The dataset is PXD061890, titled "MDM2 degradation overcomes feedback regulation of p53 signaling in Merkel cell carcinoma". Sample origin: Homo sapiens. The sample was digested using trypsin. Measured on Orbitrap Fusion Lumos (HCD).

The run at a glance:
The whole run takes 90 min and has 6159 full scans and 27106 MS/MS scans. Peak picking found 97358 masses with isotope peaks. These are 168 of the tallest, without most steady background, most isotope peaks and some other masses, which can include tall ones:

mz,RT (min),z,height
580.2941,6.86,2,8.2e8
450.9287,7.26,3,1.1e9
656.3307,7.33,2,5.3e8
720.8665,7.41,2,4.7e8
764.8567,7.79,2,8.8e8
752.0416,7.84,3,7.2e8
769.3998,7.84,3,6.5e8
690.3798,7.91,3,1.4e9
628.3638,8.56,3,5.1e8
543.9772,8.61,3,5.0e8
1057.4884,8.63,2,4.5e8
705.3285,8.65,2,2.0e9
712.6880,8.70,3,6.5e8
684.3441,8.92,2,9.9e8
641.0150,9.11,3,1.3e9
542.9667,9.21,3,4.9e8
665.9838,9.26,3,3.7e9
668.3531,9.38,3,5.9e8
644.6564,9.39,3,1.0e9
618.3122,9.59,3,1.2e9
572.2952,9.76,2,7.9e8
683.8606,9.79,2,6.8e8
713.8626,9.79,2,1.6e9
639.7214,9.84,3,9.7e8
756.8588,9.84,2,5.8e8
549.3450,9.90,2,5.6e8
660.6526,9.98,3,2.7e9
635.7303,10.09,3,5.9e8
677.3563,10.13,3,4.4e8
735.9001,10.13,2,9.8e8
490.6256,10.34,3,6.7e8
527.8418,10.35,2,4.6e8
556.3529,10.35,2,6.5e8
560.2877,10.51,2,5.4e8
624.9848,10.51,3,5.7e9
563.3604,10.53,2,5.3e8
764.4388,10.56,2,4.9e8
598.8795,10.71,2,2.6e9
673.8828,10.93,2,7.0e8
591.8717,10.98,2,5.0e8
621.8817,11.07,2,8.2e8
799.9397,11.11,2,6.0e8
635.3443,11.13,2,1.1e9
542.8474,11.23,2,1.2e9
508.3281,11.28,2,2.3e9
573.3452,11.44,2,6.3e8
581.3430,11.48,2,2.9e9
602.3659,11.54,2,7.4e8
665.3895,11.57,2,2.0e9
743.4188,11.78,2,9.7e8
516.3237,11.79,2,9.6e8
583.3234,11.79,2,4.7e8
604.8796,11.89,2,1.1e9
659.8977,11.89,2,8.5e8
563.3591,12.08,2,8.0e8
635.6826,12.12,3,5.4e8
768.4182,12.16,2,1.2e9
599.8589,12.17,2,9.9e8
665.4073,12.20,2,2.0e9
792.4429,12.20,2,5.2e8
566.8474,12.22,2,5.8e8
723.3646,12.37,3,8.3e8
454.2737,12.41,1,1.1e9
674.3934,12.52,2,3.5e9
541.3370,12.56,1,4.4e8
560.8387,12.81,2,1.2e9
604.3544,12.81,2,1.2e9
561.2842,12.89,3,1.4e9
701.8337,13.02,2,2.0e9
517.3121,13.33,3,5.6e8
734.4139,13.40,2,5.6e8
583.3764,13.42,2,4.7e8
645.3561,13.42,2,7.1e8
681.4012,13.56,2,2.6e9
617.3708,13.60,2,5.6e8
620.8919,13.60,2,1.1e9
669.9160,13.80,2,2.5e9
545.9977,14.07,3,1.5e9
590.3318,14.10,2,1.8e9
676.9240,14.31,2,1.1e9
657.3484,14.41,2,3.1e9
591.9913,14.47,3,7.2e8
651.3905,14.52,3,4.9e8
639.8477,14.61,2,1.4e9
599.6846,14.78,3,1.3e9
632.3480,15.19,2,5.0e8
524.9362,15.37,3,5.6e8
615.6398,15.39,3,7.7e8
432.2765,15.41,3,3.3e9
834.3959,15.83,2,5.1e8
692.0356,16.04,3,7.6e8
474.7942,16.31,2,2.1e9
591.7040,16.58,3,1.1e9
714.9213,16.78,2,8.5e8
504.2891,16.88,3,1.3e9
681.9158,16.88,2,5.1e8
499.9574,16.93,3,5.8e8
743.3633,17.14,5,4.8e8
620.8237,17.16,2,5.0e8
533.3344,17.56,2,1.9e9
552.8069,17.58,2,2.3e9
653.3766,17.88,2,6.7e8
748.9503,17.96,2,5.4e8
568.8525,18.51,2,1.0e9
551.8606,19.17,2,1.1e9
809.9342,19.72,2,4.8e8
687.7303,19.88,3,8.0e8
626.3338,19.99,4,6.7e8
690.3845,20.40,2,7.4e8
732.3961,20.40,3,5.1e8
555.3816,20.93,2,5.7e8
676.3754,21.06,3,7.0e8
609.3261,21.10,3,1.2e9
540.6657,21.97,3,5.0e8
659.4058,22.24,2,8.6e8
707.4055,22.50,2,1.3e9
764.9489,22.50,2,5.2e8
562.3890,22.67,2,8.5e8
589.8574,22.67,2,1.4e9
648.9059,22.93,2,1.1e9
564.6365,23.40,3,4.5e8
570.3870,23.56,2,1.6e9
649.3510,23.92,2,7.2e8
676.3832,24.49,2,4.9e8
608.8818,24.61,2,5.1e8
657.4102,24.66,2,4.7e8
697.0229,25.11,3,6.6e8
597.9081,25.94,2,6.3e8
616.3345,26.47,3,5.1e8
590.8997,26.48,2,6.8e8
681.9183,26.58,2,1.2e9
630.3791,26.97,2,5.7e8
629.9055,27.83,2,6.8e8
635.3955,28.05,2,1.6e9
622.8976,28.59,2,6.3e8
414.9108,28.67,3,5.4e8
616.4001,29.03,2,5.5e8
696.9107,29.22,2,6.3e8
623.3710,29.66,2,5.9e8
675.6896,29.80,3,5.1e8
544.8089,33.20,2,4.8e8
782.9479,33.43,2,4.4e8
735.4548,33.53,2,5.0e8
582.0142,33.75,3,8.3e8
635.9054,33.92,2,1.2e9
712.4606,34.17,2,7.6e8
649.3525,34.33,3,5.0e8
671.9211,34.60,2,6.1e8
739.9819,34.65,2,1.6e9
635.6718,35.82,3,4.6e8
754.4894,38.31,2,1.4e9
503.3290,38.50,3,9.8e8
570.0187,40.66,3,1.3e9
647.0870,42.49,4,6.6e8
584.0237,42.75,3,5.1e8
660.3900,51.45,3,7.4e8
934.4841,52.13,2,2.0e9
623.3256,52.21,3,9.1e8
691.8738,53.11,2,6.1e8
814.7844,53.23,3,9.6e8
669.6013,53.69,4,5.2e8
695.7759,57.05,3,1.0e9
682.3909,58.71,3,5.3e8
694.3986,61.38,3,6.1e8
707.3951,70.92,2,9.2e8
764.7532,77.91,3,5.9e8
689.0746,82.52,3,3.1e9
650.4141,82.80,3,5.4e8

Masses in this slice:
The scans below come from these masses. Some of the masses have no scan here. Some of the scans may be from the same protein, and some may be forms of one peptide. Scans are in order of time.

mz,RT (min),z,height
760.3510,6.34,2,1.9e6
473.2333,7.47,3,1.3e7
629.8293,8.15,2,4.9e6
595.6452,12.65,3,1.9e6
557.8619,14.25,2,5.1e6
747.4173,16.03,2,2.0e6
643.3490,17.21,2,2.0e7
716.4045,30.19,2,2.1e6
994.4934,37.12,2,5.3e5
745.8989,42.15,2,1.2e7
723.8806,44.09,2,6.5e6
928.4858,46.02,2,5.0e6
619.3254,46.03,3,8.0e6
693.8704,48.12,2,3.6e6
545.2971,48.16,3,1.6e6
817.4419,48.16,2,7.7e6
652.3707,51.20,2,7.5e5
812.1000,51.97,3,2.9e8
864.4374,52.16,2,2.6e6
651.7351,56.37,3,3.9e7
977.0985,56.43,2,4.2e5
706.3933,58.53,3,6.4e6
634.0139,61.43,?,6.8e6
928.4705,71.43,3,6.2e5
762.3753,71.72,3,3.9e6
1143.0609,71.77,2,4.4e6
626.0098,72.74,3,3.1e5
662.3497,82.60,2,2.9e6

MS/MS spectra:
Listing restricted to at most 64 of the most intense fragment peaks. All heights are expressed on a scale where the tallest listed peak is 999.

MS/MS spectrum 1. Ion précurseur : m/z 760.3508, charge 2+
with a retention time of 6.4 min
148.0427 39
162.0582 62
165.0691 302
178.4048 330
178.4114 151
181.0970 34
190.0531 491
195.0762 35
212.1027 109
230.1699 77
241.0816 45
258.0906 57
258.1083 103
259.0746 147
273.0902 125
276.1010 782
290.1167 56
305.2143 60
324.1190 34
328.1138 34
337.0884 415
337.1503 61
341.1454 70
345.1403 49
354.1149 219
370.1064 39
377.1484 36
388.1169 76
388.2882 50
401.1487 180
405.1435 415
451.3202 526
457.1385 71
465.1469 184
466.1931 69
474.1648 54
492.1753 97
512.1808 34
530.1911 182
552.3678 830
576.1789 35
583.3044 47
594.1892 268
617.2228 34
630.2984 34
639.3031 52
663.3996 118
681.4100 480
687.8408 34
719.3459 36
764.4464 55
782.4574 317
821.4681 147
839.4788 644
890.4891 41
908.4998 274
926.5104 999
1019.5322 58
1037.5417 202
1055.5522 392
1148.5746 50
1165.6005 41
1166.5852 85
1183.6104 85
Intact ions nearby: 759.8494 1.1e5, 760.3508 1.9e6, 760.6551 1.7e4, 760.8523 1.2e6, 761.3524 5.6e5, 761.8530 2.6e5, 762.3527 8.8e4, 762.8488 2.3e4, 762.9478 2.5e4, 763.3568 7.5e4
Matches:
1. (+42.01)-M(+15.99)M(+15.99)QESGTETK(+304.21)	confident, 99%
Source protein: Forkhead box protein P1 (FOXP1, Q9H334)
Identified fragments: 926.5104 is y6, 552.3678 is y2, 276.1010 is int. M(+15.99)Q, 839.4788 is y5, 451.3202 is y1, 190.0531 is b1, 681.4100 is y3, 405.1435 is int. M(+15.99)QE, 337.0884 is b2, 1055.5522 is y7, 782.4574 is y4, 908.4998 is y6-18, 594.1892 is b4, 1037.5417 is y7-18, 465.1469 is b3, 530.1911 is b4-64, 401.1487 is b3-64, 821.4681 is y5-18, 273.0902 is b2-64, 663.3996 is y3-18, 258.1083 is int. QE, 492.1753 is int. M(+15.99)QES, 1166.5852 is y8-17, 1183.6104 is y8, 162.0582 is a1, 305.2143 is tag ion, 764.4464 is y4-18, 345.1403 is int. QES, 583.3044 is y8-18^2+, 1165.6005 is y8-18, 576.1789 is b4-18, 617.2228 is b5-64

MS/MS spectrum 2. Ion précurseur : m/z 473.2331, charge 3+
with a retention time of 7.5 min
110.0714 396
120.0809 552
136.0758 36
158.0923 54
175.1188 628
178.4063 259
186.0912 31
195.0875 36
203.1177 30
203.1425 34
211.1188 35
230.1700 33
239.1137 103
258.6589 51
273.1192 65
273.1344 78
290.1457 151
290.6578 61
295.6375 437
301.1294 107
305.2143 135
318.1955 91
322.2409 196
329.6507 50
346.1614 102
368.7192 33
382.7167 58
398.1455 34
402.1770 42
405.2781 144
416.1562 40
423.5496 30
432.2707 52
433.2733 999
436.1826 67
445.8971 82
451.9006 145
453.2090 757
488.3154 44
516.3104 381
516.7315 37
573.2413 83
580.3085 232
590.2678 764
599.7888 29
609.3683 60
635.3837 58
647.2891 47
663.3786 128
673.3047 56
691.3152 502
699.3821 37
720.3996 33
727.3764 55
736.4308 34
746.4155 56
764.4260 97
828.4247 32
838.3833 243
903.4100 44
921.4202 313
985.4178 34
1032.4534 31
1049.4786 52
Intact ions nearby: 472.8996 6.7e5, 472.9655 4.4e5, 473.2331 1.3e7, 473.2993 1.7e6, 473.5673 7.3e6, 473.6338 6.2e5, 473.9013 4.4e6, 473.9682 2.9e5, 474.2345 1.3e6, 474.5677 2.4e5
Matches:
1. (+304.21)-QM(+15.99)FTHYDR	confident, 99%
Source protein: Clathrin heavy chain 1 (CLTC, Q00610)
Identified fragments: 433.2733 is b1, 590.2678 is y4, 453.2090 is y3, 175.1188 is y1, 120.0809 is imm F, 691.3152 is y5, 295.6375 is y4^2+, 110.0714 is imm H, 516.3104 is b2-64, 921.4202 is y7-64, 838.3833 is y6, 580.3085 is b2, 290.1457 is y2, 451.9006 is parent-64^3+, 405.2781 is a1, 305.2143 is tag ion, 663.3786 is b3-64, 301.1294 is int. HY, 239.1137 is int. TH, 346.1614 is y5^2+, 764.4260 is b4-64, 573.2413 is y4-17, 273.1344 is int. HY-28, 436.1826 is y3-17, 273.1192 is y2-17, 673.3047 is y5-18, 727.3764 is b3, 158.0923 is y1-17, 402.1770 is int. THY, 416.1562 is int. HYD, 699.3821 is a3, 136.0758 is imm Y, 211.1188 is int. TH-28, 985.4178 is y7, 828.4247 is b4

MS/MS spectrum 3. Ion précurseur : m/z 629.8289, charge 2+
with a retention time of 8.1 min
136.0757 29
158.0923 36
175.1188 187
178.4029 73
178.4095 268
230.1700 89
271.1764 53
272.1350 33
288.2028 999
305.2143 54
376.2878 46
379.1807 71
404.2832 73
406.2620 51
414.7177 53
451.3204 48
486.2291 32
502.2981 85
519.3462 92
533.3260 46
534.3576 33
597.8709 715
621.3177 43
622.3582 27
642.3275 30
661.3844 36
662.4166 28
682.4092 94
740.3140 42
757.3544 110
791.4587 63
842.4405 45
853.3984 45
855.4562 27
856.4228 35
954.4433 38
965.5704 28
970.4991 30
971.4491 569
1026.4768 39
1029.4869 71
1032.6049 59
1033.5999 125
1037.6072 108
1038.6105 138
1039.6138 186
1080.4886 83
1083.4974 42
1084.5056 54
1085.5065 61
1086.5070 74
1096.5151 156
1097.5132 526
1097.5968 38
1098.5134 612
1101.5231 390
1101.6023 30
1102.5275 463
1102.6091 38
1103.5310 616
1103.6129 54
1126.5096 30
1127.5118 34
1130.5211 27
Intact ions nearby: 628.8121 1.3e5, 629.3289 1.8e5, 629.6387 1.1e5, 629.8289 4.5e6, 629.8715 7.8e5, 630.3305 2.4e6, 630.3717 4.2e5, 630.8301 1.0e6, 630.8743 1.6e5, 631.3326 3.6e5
Matches:
1. (+304.21)-TIYC(+57.02)QNR	fairly confident, 90%
Source protein: SUMO-conjugating enzyme UBC9 (UBE2I, P63279)
Identified fragments: 175.1188 is y1, 682.4092 is b3, 519.3462 is b2, 305.2143 is tag ion, 406.2620 is b1, 853.3984 is y6, 842.4405 is b4, 621.3177 is parent-17^2+, 740.3140 is y5, 158.0923 is y1-17, 272.1350 is y2-17, 970.4991 is b5, 136.0757 is imm Y

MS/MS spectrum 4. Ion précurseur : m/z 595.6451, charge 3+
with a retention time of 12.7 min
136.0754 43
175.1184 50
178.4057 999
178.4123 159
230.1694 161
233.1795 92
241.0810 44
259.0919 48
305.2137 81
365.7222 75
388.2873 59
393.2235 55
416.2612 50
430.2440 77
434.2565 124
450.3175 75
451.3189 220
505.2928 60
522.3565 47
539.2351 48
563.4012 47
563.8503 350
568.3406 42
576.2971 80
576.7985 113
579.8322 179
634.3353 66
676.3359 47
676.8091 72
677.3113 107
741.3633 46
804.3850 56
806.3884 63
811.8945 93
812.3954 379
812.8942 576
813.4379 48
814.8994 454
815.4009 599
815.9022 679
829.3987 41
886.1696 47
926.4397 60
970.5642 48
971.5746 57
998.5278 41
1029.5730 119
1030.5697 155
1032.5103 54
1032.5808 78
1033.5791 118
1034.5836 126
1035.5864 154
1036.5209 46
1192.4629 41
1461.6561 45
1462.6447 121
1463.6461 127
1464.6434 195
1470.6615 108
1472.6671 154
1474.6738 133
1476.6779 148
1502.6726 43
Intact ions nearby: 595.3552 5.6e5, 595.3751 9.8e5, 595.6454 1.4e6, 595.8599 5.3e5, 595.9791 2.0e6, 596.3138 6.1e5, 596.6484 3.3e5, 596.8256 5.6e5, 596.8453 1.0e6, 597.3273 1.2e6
Matches:
1. (+304.21)-EAEYEESVAK(+304.21) plus a sodium ion in place of a proton (+21.982 Da), site not determined	tentative, 40%
Source protein: WD repeat-containing protein 3 (WDR3, Q9UNX4), if the peptide is right
Identified fragments: 451.3189 is y1, 434.2565 is b1, 576.7985 is y7^2+ iso1, 305.2137 is tag ion, 576.2971 is y7^2+, 430.2440 is y5^2+, 634.3353 is b3, 505.2928 is b2, 926.4397 is b5, 676.3359 is y9^2+, 522.3565 is y2, 136.0754 is imm Y

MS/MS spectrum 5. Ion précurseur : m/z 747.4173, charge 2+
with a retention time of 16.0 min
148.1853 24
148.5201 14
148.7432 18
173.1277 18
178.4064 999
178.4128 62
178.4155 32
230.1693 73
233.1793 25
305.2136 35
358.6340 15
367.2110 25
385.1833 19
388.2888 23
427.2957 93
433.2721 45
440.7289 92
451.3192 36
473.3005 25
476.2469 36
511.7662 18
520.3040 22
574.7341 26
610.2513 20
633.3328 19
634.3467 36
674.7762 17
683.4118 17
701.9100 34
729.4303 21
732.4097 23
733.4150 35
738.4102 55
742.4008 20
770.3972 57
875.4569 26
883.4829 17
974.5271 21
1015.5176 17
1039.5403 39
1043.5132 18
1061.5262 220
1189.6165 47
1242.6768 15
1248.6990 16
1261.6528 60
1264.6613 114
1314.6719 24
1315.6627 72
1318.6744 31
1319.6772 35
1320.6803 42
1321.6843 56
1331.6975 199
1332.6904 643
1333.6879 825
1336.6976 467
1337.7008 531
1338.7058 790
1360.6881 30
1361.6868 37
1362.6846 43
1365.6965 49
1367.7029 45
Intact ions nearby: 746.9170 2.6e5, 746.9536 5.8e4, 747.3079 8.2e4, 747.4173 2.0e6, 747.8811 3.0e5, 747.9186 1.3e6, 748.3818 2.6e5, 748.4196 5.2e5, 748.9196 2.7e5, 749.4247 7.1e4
Matches:
1. (+304.21)-QSVELC(+57.02)K(+304.21) + a sodium ion in place of a proton (+21.982 Da) (site open)	tentative, 40%
Source protein: Clathrin heavy chain 1 (CLTC, Q00610) (or a close relative), if the peptide is right
Identified fragments: 770.3972 is b4, 738.4102 is parent-18^2+, 433.2721 is b1, 451.3192 is y1, 305.2136 is tag ion, 875.4569 is y4, 520.3040 is b2, 974.5271 is y5, 742.4008 is a4, 1043.5132 is b6, 1015.5176 is a6, 883.4829 is b5

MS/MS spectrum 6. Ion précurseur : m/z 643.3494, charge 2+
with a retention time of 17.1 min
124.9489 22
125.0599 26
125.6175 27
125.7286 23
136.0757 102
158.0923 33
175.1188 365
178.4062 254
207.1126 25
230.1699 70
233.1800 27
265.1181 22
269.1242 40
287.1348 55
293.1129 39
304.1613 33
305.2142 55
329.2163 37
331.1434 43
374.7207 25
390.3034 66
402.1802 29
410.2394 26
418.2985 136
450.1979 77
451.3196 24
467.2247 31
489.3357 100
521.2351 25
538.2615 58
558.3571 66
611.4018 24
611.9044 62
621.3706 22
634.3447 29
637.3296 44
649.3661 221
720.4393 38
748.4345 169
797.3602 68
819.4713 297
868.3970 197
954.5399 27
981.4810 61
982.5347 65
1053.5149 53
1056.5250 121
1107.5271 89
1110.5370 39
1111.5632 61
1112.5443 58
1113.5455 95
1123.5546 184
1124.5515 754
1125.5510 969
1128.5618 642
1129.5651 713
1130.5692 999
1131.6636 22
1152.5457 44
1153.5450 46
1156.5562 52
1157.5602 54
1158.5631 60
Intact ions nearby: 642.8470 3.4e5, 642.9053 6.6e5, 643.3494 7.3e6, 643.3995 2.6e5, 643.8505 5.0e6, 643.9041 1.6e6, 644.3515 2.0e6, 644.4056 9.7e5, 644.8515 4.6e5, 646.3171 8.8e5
Matches:
1. (+304.21)-LAC(+57.02)VAYER	confident, 99%
Source protein: Clathrin heavy chain 1 (CLTC, Q00610) (or a close relative)
Identified fragments: 175.1188 is y1, 819.4713 is b5, 649.3661 is b3, 868.3970 is y7, 748.4345 is b4, 418.2985 is b1, 136.0757 is imm Y, 489.3357 is b2, 450.1979 is y3-17, 797.3602 is y6, 390.3034 is a1, 982.5347 is b6, 538.2615 is y4, 287.1348 is y2-17, 305.2142 is tag ion, 637.3296 is y5, 331.1434 is int. AC(+57.02)V, 720.4393 is a4, 158.0923 is y1-17, 304.1613 is y2, 467.2247 is y3, 634.3447 is parent-18^2+, 402.1802 is int. AC(+57.02)VA, 954.5399 is a6, 521.2351 is y4-17, 621.3706 is a3

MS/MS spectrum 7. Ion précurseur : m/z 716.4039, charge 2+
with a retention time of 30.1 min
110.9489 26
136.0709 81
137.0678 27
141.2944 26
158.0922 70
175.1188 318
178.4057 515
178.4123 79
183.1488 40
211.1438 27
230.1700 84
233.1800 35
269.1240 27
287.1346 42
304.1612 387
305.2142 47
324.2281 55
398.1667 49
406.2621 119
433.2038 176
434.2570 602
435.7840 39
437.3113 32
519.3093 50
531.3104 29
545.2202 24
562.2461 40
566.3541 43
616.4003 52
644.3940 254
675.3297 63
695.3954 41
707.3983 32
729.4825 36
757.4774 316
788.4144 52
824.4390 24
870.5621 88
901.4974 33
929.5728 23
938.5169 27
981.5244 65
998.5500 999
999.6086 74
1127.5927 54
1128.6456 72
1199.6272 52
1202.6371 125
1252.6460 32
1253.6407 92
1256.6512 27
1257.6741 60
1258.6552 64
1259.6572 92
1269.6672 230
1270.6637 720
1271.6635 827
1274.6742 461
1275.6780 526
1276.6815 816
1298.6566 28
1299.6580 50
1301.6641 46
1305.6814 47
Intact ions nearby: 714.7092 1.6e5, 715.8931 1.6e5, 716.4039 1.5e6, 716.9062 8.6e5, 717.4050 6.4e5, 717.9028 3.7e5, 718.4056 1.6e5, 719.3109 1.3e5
Matches:
1. (+304.21)-EPLILEEER	confident, 99%
Source protein: WD repeat-containing protein 3 (WDR3, Q9UNX4)
Identified fragments: 998.5500 is y8, 434.2570 is b1, 304.1612 is y2, 175.1188 is y1, 757.4774 is b4, 644.3940 is b3, 433.2038 is y3, 406.2621 is a1, 870.5621 is b5, 999.6086 is b6, 1128.6456 is b7, 158.0922 is y1-17, 981.5244 is y8-17, 675.3297 is y5, 324.2281 is int. PLI, 788.4144 is y6, 616.4003 is a3, 305.2142 is tag ion, 566.3541 is int. PLILE, 287.1346 is y2-17, 695.3954 is int. PLILEE, 183.1488 is int. PL-28, 562.2461 is y4, 729.4825 is a4, 901.4974 is y7, 437.3113 is int. PLIL, 707.3983 is parent-18^2+, 531.3104 is b2, 211.1438 is int. PL, 545.2202 is y4-17

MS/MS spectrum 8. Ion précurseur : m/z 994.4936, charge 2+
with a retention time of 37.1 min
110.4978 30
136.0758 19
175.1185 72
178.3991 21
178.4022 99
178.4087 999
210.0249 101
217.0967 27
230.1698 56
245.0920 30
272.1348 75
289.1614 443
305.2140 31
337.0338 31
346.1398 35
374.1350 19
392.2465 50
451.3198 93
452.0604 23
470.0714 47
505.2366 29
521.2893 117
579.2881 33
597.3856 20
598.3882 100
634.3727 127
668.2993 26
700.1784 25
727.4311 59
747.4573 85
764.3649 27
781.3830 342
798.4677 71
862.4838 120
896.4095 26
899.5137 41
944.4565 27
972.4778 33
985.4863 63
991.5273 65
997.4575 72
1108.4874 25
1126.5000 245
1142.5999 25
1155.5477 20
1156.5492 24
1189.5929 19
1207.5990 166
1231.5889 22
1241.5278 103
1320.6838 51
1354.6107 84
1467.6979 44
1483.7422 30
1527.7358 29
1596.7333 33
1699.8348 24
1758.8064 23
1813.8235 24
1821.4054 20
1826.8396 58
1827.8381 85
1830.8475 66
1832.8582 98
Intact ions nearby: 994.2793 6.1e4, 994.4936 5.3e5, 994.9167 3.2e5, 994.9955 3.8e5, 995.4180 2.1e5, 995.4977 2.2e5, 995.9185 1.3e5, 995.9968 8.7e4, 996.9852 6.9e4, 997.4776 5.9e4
Matches:
1. (+304.21)-SEILDETDLYTDNR	confident, 99%
Source protein: Metal transporter CNNM2 (CNNM2, Q9H8M5) (or a close relative)
Identified fragments: 289.1614 is y2, 781.3830 is y6, 1126.5000 is y9, 1207.5990 is b8, 634.3727 is b3, 862.4838 is b5, 521.2893 is b2, 1241.5278 is y10, 747.4573 is b4, 1354.6107 is y11, 272.1348 is y2-17, 997.4575 is y8, 175.1185 is y1, 991.5273 is b6, 985.4863 is parent-18^2+, 1320.6838 is b9, 392.2465 is b1, 1467.6979 is y12, 1596.7333 is y13, 305.2140 is tag ion, 1483.7422 is b10, 505.2366 is y4, 896.4095 is y7, 668.2993 is y5, 1108.4874 is y9-18, 1699.8348 is b12, 136.0758 is imm Y, 1189.5929 is b8-18

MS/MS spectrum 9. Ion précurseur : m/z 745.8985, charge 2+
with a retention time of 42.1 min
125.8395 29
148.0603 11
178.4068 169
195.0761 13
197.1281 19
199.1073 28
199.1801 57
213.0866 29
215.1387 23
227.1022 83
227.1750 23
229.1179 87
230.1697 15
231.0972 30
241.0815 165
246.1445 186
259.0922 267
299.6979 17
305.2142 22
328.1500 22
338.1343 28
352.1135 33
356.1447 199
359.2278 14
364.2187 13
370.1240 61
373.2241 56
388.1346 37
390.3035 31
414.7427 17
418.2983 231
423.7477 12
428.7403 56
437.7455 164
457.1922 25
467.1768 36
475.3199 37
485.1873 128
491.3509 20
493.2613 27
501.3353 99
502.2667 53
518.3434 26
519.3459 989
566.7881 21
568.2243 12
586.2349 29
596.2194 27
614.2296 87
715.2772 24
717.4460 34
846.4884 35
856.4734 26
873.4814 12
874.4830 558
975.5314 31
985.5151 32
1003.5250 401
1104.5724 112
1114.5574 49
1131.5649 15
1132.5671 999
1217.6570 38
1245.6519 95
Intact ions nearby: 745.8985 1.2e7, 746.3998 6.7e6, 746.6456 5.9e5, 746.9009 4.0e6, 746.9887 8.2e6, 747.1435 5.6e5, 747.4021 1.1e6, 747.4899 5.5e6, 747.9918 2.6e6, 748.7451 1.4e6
Matches:
1. (+304.21)-LTPEEEEILN	confident, 99%
Source protein: Small ribosomal subunit protein eS8 (RPS8, P62241)
Identified fragments: 1132.5671 is b7, 519.3459 is b2, 874.4830 is b5, 1003.5250 is b6, 259.0922 is int. EE, 418.2983 is b1, 356.1447 is int. PEE, 246.1445 is y2, 241.0815 is int. EE-18, 485.1873 is int. PEEE, 1104.5724 is a7, 501.3353 is b2-18, 1245.6519 is b8, 229.1179 is y2-17, 614.2296 is int. PEEEE, 227.1022 is int. PE, 370.1240 is int. EEE-18, 199.1801 is int. IL-28, 1114.5574 is b7-18, 1217.6570 is a8, 388.1346 is int. EEE, 846.4884 is a5, 985.5151 is b6-18, 390.3035 is a1, 975.5314 is a6, 231.0972 is int. EE-28, 338.1343 is int. PEE-18, 199.1073 is int. TP, 856.4734 is b5-18, 457.1922 is int. TPEE, 227.1750 is int. IL, 328.1500 is int. TPE, 305.2142 is tag ion, 491.3509 is a2, 359.2278 is y3

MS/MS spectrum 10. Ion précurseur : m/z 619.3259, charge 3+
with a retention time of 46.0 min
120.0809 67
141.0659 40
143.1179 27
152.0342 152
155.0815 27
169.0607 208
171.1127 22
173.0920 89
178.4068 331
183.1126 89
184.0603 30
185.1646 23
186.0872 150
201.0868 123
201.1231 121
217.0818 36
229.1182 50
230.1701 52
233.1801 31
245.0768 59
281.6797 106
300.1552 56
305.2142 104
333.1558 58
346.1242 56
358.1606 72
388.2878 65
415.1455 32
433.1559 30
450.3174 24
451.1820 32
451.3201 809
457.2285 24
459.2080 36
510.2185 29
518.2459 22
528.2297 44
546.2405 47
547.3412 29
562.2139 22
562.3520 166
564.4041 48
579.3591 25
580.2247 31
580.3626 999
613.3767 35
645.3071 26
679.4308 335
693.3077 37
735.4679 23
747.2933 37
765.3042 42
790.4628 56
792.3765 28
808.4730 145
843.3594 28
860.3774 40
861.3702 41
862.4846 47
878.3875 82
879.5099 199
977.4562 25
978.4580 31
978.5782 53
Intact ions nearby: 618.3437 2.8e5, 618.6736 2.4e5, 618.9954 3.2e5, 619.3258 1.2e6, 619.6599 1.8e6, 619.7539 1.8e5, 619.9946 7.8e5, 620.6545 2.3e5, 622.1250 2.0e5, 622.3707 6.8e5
Matches:
1. GQFSTDELVAEVEK(+304.21)	confident, 99%
Source protein: Clathrin heavy chain 1 (CLTC, Q00610) (or a close relative)
Identified fragments: 580.3626 is y2, 451.3201 is y1, 679.4308 is y3, 169.0607 is b2-17, 879.5099 is y5, 562.3520 is y2-18, 186.0872 is b2, 808.4730 is y4, 201.0868 is int. AE, 201.1231 is int. EV-28, 281.6797 is y2-18^2+, 305.2142 is tag ion, 173.0920 is int. AE-28, 878.3875 is b8, 358.1606 is int. DEL, 120.0809 is imm F, 245.0768 is int. DE, 333.1558 is b3, 300.1552 is int. VAE, 346.1242 is int. TDE, 790.4628 is y4-18, 978.5782 is y6, 229.1182 is int. EV, 862.4846 is y5-17, 765.3042 is b7, 861.3702 is b8-17, 860.3774 is b8-18, 747.2933 is b7-18, 217.0818 is int. TD, 459.2080 is int. TDEL, 451.1820 is int. FSTD, 978.4580 is b9 iso1, 433.1559 is int. STDE, 143.1179 is int. VA-28, 977.4562 is b9, 457.2285 is int. DELV, 171.1127 is int. VA

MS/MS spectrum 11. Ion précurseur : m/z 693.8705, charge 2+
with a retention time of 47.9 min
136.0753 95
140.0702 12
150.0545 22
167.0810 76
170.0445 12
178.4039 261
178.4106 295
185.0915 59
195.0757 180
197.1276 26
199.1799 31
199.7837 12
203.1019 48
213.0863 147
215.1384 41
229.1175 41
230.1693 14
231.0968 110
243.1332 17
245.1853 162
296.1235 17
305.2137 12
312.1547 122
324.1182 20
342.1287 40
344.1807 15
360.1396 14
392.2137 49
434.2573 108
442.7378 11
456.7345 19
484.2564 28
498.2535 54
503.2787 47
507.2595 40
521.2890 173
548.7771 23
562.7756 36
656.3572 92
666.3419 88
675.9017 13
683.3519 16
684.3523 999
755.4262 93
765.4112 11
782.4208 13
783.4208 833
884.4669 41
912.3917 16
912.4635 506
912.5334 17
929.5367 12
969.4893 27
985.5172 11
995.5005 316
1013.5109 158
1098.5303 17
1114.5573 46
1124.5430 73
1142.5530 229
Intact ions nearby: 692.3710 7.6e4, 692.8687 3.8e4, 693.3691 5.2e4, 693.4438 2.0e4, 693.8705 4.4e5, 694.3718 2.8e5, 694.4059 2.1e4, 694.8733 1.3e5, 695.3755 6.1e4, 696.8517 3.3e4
Matches:
1. (+304.21)-ESYVETELI	confident, 99%
Source protein: Clathrin heavy chain 1 (CLTC, Q00610)
Identified fragments: 684.3523 is b3, 783.4208 is b4, 912.4635 is b5, 995.5005 is b6-18, 1142.5530 is b7, 521.2890 is b2, 245.1853 is y2, 1013.5109 is b6, 213.0863 is int. ET-18, 231.0968 is int. ET, 434.2573 is b1, 136.0753 is imm Y, 755.4262 is a4, 656.3572 is a3, 666.3419 is b3-18, 1124.5430 is b7-18, 203.1019 is int. ET-28, 503.2787 is b2-18, 1114.5573 is a7, 229.1175 is int. VE, 884.4669 is a5, 215.1384 is int. EL-28, 342.1287 is int. ETE-18, 243.1332 is int. EL, 344.1807 is int. TEL, 360.1396 is int. ETE, 305.2137 is tag ion, 765.4112 is b4-18, 985.5172 is a6

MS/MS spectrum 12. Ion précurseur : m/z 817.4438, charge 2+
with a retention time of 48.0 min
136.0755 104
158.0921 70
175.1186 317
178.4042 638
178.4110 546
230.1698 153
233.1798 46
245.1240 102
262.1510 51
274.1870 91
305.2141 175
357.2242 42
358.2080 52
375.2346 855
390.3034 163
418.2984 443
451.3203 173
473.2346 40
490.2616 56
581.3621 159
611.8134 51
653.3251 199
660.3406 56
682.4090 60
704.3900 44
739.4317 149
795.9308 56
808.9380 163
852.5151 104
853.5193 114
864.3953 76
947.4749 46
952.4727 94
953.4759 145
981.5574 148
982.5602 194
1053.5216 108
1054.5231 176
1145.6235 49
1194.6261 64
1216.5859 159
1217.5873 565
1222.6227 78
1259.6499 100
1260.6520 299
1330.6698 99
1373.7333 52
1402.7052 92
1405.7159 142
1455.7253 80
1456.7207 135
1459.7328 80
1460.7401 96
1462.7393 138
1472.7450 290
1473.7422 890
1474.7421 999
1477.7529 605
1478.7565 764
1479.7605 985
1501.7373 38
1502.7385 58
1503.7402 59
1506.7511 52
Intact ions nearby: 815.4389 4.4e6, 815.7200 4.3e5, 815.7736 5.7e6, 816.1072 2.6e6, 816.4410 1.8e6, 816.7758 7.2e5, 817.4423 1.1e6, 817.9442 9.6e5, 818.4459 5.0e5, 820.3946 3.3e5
Matches:
1. (+304.21)-LYTGLEYDLSR	confident, 99%
Source protein: Proteasome activator complex subunit 4 (PSME4, Q14997)
Identified fragments: 375.2346 is y3, 418.2984 is b1, 175.1186 is y1, 653.3251 is y5, 305.2141 is tag ion, 390.3034 is a1, 1216.5859 is y10, 581.3621 is b2, 739.4317 is b4, 981.5574 is b6, 853.5193 is b5 iso1, 1053.5216 is y9, 136.0755 is imm Y, 852.5151 is b5, 245.1240 is y2-17, 1259.6499 is b8, 952.4727 is y8, 158.0921 is y1-17, 682.4090 is b3, 490.2616 is y4, 358.2080 is y3-17, 262.1510 is y2, 357.2242 is y3-18, 473.2346 is y4-17

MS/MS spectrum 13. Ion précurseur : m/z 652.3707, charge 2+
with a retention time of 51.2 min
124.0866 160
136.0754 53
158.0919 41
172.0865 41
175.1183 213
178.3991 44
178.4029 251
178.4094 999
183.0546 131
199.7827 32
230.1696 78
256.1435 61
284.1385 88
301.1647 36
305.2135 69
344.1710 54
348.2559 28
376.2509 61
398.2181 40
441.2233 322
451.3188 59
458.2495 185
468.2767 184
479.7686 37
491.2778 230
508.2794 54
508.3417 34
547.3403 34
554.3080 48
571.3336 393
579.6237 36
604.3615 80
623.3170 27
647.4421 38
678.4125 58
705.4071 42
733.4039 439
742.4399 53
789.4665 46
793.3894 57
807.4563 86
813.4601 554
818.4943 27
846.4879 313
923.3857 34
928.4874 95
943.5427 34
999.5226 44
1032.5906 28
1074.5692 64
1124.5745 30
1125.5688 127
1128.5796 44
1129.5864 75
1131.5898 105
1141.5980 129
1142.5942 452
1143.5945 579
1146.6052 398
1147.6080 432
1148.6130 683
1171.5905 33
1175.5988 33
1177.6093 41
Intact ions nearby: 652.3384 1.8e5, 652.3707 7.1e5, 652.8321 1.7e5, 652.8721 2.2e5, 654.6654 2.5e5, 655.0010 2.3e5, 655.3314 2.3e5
Matches:
1. (+304.21)-ADLELPWR	confident, 99%
Source protein: Proteasome activator complex subunit 4 (PSME4, Q14997)
Identified fragments: 813.4601 is y6, 733.4039 is b4, 571.3336 is y4, 441.2233 is y3-17, 846.4879 is b5, 491.2778 is b2, 175.1183 is y1, 458.2495 is y3, 928.4874 is y7, 604.3615 is b3, 305.2135 is tag ion, 376.2509 is b1, 344.1710 is y2-17, 554.3080 is y4-17, 705.4071 is a4, 158.0919 is y1-17, 943.5427 is b6, 348.2559 is a1, 818.4943 is a5

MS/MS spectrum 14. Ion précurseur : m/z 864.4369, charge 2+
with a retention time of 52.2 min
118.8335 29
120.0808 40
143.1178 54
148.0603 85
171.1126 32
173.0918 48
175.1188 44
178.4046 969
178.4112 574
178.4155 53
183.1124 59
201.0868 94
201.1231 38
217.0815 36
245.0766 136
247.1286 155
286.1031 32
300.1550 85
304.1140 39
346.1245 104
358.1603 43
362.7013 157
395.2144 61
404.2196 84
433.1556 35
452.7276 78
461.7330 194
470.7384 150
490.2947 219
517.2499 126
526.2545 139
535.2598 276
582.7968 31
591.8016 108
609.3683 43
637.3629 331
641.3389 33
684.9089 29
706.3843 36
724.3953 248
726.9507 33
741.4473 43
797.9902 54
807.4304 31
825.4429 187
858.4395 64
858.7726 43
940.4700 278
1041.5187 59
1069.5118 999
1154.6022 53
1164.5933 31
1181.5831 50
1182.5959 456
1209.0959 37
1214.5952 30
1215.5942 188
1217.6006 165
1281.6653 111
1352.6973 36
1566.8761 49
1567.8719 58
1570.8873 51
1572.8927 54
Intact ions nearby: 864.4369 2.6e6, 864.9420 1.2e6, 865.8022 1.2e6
Matches:
1. (+304.21)-GQFSTDELVAEVE	confident, 99%
Source protein: Clathrin heavy chain 1 (CLTC, Q00610) (or a close relative)
Identified fragments: 1069.5118 is b7, 1182.5959 is b8, 637.3629 is b3, 940.4700 is b6, 724.3953 is b4, 490.2947 is b2, 825.4429 is b5, 247.1286 is y2, 245.0766 is int. DE, 1281.6653 is b9, 346.1245 is int. TDE, 201.0868 is int. AE, 148.0603 is y1, 300.1550 is int. VAE, 1041.5187 is a7, 143.1178 is int. VA-28, 1154.6022 is a8, 173.0918 is int. AE-28, 358.1603 is y3-18, 609.3683 is a3, 120.0808 is imm F, 304.1140 is int. STD, 706.3843 is b4-18, 217.0815 is int. TD, 1352.6973 is b10, 433.1556 is int. STDE, 171.1126 is int. VA, 286.1031 is int. STD-18, 807.4304 is b5-18, 1164.5933 is b8-18

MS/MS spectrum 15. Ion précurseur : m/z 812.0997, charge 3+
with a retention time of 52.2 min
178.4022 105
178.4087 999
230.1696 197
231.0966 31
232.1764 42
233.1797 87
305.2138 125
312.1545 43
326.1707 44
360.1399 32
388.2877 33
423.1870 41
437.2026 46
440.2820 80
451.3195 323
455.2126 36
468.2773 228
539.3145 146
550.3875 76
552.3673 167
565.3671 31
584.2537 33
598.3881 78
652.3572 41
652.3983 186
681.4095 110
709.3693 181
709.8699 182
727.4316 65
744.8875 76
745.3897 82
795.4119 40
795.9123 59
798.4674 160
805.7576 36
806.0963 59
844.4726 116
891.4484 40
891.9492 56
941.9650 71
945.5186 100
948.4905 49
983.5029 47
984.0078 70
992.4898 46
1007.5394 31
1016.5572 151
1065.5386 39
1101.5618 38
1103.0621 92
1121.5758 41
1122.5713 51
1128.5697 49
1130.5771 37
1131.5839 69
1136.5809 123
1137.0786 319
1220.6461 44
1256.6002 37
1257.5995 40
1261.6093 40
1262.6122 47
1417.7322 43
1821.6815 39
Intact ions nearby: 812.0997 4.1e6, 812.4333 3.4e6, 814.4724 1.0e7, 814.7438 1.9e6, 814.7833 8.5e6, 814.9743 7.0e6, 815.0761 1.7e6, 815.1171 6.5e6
Matches:
1. (+304.21)-FLSPEENVC(+57.02)NEM(+15.99)LVK(+304.21) at M+1	leaning, 65%
Source protein: Polyamine-transporting ATPase 13A3 (ATP13A3, Q9H7F0), if the peptide is right
Identified fragments: 451.3195 is y1, 652.3983 is b3, 305.2138 is tag ion, 550.3875 is y2, 806.0963 is parent-18^3+ iso1, 1122.5713 is b7 iso1, 1220.6461 is b8, 1121.5758 is b7, 805.7576 is parent-18^3+, 565.3671 is b2, 1007.5394 is b6

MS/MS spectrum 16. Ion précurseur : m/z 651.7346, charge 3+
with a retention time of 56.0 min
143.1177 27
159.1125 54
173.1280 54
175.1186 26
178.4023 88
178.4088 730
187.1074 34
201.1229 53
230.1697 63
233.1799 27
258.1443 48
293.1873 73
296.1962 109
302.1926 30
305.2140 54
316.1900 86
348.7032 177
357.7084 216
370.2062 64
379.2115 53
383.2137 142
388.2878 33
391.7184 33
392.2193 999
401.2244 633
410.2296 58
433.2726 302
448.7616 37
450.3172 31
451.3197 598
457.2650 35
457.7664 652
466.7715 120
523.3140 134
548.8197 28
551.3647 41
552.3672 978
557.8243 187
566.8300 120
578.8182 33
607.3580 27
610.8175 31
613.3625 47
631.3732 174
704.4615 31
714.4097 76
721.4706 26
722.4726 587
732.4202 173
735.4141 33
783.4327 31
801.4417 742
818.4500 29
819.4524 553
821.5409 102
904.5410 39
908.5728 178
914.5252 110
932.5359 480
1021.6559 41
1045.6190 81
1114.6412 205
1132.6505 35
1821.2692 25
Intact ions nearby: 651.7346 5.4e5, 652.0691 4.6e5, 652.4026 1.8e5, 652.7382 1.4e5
Matches:
1. (+304.21)-GAPTTSLISVAVTK(+304.21)	confident, 99%
Source protein: Alpha-aminoadipic semialdehyde dehydrogenase (ALDH7A1, P49419)
Identified fragments: 552.3672 is y2, 801.4417 is b6-18, 451.3197 is y1, 722.4726 is y4, 819.4524 is b6, 932.5359 is b7, 433.2726 is b2, 1114.6412 is b9-18, 908.5728 is y6, 631.3732 is b4, 732.4202 is b5, 914.5252 is b7-18, 821.5409 is y5, 1045.6190 is b8, 714.4097 is b5-18, 305.2140 is tag ion, 173.1280 is int. SL-28, 159.1125 is int. SV-28, 201.1229 is int. SL, 258.1443 is int. SVA, 613.3625 is b4-18, 1021.6559 is y7, 904.5410 is a7, 1132.6505 is b9, 187.1074 is int. SV, 704.4615 is y4-18

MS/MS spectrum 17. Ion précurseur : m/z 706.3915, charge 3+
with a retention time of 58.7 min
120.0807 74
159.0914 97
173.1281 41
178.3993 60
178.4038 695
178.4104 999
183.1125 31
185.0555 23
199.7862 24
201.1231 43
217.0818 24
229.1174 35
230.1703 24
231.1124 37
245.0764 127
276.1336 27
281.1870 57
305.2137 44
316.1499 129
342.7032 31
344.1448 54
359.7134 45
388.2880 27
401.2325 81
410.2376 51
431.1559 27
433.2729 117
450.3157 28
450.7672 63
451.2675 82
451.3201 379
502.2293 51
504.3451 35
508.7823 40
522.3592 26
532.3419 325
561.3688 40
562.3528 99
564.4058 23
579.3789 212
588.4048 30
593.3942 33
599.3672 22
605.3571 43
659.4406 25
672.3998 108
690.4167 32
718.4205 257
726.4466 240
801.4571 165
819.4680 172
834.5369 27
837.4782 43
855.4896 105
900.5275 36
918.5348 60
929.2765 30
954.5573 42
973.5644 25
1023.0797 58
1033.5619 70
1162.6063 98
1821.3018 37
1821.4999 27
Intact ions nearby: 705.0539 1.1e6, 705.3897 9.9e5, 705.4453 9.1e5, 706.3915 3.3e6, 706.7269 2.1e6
Matches:
1. (+304.21)-GAVWTVDEVEFQK(+304.21) at M+1	confident, 99%
Source protein: Forkhead box protein P1 (FOXP1, Q9H334)
Identified fragments: 451.3201 is y1, 532.3419 is b3, 718.4205 is b4, 726.4466 is y3, 579.3789 is y2, 819.4680 is b5, 801.4571 is b5-18, 316.1499 is int. TVD, 245.0764 is int. DE, 433.2729 is b2, 855.4896 is y4, 562.3528 is y2-17, 1162.6063 is b8, 159.0914 is imm W, 120.0807 is imm F, 1033.5619 is b7, 918.5348 is b6, 344.1448 is int. VDE, 502.2293 is int. WTVD, 305.2137 is tag ion, 201.1231 is int. TV, 837.4782 is y4-18, 954.5573 is y5, 173.1281 is int. TV-28, 561.3688 is y2-18, 900.5275 is b6-18, 229.1174 is int. EV, 504.3451 is a3, 183.1125 is int. TV-18, 276.1336 is int. FQ, 217.0818 is int. DE-28

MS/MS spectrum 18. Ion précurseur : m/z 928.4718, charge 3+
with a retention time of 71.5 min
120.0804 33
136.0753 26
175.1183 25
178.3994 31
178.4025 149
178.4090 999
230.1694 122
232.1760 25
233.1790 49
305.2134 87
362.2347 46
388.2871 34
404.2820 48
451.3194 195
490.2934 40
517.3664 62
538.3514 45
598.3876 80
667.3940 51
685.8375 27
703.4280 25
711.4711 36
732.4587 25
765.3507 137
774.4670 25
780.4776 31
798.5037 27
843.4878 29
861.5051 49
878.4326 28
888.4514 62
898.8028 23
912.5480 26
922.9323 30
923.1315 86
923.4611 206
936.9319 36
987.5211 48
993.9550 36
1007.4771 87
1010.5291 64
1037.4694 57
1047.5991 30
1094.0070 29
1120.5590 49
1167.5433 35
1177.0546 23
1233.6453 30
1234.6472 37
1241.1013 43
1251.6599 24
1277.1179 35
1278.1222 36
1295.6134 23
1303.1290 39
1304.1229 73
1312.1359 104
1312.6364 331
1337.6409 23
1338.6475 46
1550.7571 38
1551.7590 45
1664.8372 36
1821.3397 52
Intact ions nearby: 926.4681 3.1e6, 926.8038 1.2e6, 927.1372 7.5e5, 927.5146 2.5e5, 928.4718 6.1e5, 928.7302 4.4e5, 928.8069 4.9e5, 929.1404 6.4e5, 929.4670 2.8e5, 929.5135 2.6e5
Matches:
1. (+304.21)-GQC(+57.02)DLELINVC(+57.02)NENSLFK(+304.21) + a sodium ion in place of a proton (+21.982 Da) (site open)	fairly confident, 90%
Source protein: Clathrin heavy chain 1 (CLTC, Q00610)
Identified fragments: 451.3194 is y1, 765.3507 is b4, 305.2134 is tag ion, 1007.4771 is b6, 598.3876 is y2, 1120.5590 is b7, 362.2347 is b1, 1551.7590 is y10 iso1, 490.2934 is b2, 1550.7571 is y10, 1234.6472 is b8 iso1, 711.4711 is y3, 120.0804 is imm F, 1233.6453 is b8, 878.4326 is b5, 798.5037 is y4, 912.5480 is y5, 1337.6409 is y8

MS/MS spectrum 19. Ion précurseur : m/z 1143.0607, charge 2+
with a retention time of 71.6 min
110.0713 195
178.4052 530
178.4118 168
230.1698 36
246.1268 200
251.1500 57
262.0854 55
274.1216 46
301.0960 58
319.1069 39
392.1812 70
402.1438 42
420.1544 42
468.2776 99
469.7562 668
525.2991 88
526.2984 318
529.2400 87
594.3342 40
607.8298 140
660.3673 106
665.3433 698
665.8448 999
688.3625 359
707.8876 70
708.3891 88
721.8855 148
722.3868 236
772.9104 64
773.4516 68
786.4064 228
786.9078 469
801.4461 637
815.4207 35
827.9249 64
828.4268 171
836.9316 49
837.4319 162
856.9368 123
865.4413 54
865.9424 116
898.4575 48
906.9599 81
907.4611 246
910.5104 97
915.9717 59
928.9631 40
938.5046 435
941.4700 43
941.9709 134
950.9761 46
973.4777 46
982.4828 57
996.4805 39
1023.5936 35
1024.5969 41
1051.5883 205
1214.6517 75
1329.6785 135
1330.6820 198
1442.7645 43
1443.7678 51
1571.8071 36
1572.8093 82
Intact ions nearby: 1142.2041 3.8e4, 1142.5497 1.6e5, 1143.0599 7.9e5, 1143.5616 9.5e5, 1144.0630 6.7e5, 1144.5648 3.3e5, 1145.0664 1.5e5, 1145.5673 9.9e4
Matches:
1. (+304.21)-YGYIHLYDLETGTC(+57.02)IY	confident, 99%
Source protein: Clathrin heavy chain 1 (CLTC, Q00610)
Identified fragments: 665.8448 is b8^2+ iso1, 665.3433 is b8^2+, 801.4461 is b4, 938.5046 is b5, 688.3625 is b3, 722.3868 is b9^2+ iso1, 786.4064 is b10^2+, 1051.5883 is b6, 1330.6820 is b8 iso1, 110.0713 is imm H, 721.8855 is b9^2+, 1329.6785 is b8, 660.3673 is a3, 468.2776 is b1, 910.5104 is a5, 525.2991 is b2, 529.2400 is int. HLYD, 906.9599 is b13-18^2+, 1214.6517 is b7, 392.1812 is int. LYD, 773.4516 is a4, 827.9249 is b11-18^2+, 915.9717 is b13^2+, 301.0960 is int. GTC(+57.02)-18, 865.4413 is b12^2+, 1443.7678 is b9 iso1, 836.9316 is b11^2+, 1442.7645 is b9, 420.1544 is int. TGTC(+57.02), 1024.5969 is a6 iso1, 319.1069 is int. GTC(+57.02), 1571.8071 is b10, 1023.5936 is a6

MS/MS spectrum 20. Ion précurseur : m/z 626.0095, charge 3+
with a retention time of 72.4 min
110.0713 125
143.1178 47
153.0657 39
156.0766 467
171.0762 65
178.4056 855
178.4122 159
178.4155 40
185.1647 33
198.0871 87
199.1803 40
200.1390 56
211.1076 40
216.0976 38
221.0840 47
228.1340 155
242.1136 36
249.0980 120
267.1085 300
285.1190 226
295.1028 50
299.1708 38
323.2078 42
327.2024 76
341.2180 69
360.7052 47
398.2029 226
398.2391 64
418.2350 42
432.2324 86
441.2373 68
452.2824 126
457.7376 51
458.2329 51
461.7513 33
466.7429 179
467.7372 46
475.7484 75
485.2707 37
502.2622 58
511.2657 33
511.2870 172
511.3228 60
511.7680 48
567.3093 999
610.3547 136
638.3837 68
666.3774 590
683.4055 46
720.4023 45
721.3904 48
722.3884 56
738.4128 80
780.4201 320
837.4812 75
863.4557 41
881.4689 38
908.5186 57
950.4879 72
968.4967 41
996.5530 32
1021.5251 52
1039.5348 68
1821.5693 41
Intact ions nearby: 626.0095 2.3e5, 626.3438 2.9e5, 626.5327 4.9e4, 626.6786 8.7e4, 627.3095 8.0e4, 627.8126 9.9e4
Matches:
1. (+304.21)-FDVNTSAVQVLIEH	confident, 99%
Source protein: Clathrin heavy chain 1 (CLTC, Q00610)
Identified fragments: 567.3093 is b2, 666.3774 is b3, 156.0766 is y1, 780.4201 is b4, 267.1085 is y2-18, 398.2029 is y3, 285.1190 is y2, 511.2870 is y4, 228.1340 is int. VQ, 610.3547 is y5, 452.2824 is b1, 110.0713 is imm H, 198.0871 is int. NT-18, 738.4128 is y6, 327.2024 is int. VQV, 837.4812 is y7, 950.4879 is b6-18, 341.2180 is int. QVL, 638.3837 is a3, 1039.5348 is b7, 398.2391 is int. AVQV, 908.5186 is y8, 200.1390 is int. VQ-28, 1021.5251 is b7-18, 721.3904 is y6-17, 360.7052 is y6-18^2+, 720.4023 is y6-18, 968.4967 is b6, 863.4557 is b5-18, 881.4689 is b5, 299.1708 is int. AVQ, 216.0976 is int. NT

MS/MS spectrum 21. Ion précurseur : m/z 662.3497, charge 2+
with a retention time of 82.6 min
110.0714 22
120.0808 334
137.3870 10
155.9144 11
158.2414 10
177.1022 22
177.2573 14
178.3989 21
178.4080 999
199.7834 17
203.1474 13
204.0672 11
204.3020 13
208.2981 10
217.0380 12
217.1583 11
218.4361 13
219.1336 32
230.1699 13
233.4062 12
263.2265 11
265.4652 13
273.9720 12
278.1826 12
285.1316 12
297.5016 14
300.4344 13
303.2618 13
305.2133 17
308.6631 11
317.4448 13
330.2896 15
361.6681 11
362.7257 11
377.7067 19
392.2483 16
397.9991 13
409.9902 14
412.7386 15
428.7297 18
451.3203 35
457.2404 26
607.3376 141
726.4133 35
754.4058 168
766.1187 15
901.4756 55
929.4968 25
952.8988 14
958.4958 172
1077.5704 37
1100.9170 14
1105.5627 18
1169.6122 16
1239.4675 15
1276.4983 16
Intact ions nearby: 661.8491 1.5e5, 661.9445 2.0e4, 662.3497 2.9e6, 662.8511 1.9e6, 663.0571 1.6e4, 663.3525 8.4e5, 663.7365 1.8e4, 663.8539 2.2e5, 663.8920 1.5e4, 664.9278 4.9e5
Matches:
1. (+304.21)-STNFFGFLS	confident, 99%
Source protein: Diacylglycerol kinase alpha (DGKA, P23743)
Identified fragments: 120.0808 is imm F, 958.4958 is b6, 754.4058 is b4, 607.3376 is b3, 901.4756 is b5, 1077.5704 is a7, 726.4133 is a4, 219.1336 is y2, 1105.5627 is b7, 305.2133 is tag ion, 392.2483 is b1

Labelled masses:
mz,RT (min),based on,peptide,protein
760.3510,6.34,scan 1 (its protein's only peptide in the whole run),(+42.01)-M(+15.99)M(+15.99)QESGTETK(+304.21),FOXP1 (rests on one peptide)
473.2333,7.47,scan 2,(+304.21)-QM(+15.99)FTHYDR,CLTC
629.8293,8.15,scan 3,(+304.21)-TIYC(+57.02)QNR,UBE2I
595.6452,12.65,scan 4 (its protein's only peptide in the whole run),"(+304.21)-EAEYEESVAK(+304.21), carrying a sodium ion in place of a proton (+21.982 Da) at an undetermined site (only a guess)","WDR3, if the peptide is right (rests on one peptide)"
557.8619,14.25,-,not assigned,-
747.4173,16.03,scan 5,"(+304.21)-QSVELC(+57.02)K(+304.21) plus a sodium ion in place of a proton (+21.982 Da), site not determined (only a guess)","CLTC (or a close relative), if the peptide is right"
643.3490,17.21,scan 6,(+304.21)-LAC(+57.02)VAYER,CLTC (or a close relative)
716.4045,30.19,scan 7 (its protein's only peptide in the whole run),(+304.21)-EPLILEEER,WDR3 (rests on one peptide)
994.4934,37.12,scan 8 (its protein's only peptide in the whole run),(+304.21)-SEILDETDLYTDNR,CNNM2 (or a close relative) (rests on one peptide)
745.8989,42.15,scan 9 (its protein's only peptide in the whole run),(+304.21)-LTPEEEEILN,RPS8 (rests on one peptide)
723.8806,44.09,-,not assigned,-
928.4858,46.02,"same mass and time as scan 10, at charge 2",GQFSTDELVAEVEK(+304.21),CLTC (or a close relative)
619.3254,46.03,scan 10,GQFSTDELVAEVEK(+304.21),CLTC (or a close relative)
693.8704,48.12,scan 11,(+304.21)-ESYVETELI,CLTC
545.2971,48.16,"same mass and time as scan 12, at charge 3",(+304.21)-LYTGLEYDLSR,PSME4
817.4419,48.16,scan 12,(+304.21)-LYTGLEYDLSR,PSME4
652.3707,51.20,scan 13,(+304.21)-ADLELPWR,PSME4
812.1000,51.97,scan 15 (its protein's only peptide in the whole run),(+304.21)-FLSPEENVC(+57.02)NEM(+15.99)LVK(+304.21) at M+1 (uncertain),"ATP13A3, if the peptide is right (rests on one peptide)"
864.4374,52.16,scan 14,(+304.21)-GQFSTDELVAEVE,CLTC (or a close relative)
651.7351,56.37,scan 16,(+304.21)-GAPTTSLISVAVTK(+304.21),ALDH7A1
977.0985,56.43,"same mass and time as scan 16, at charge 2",(+304.21)-GAPTTSLISVAVTK(+304.21),ALDH7A1
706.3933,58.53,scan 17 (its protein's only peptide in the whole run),(+304.21)-GAVWTVDEVEFQK(+304.21) at M+1,FOXP1 (rests on one peptide)
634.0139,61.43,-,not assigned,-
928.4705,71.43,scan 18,(+304.21)-GQC(+57.02)DLELINVC(+57.02)NENSLFK(+304.21) with a sodium ion in place of a proton (+21.982 Da) (unlocalised),CLTC
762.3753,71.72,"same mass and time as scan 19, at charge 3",(+304.21)-YGYIHLYDLETGTC(+57.02)IY,CLTC
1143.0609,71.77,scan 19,(+304.21)-YGYIHLYDLETGTC(+57.02)IY,CLTC
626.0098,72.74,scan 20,(+304.21)-FDVNTSAVQVLIEH,CLTC
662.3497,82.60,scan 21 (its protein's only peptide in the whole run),(+304.21)-STNFFGFLS,DGKA (rests on one peptide)

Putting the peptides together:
- Scans 1 and 17: 2 peptides of Forkhead box protein P1 (FOXP1, Q9H334). These scans cover residues 1-10 and 531-543 of its 677 residues.
- Scans 2, 6, 10, 11, 14, 18, 19 and 20: 8 peptides of Clathrin heavy chain 1 (CLTC, Q00610). These scans cover residues 279-294, 603-610, 838-851, 916-941, 1075-1088 and 1166-1174 of its 1675 residues. 3 of the peptides could also come from a close relative. Scan 5 may belong here too.
- Scans 12 and 13: 2 peptides of Proteasome activator complex subunit 4 (PSME4, Q14997). These scans cover residues 136-143 and 851-861 of its 1843 residues.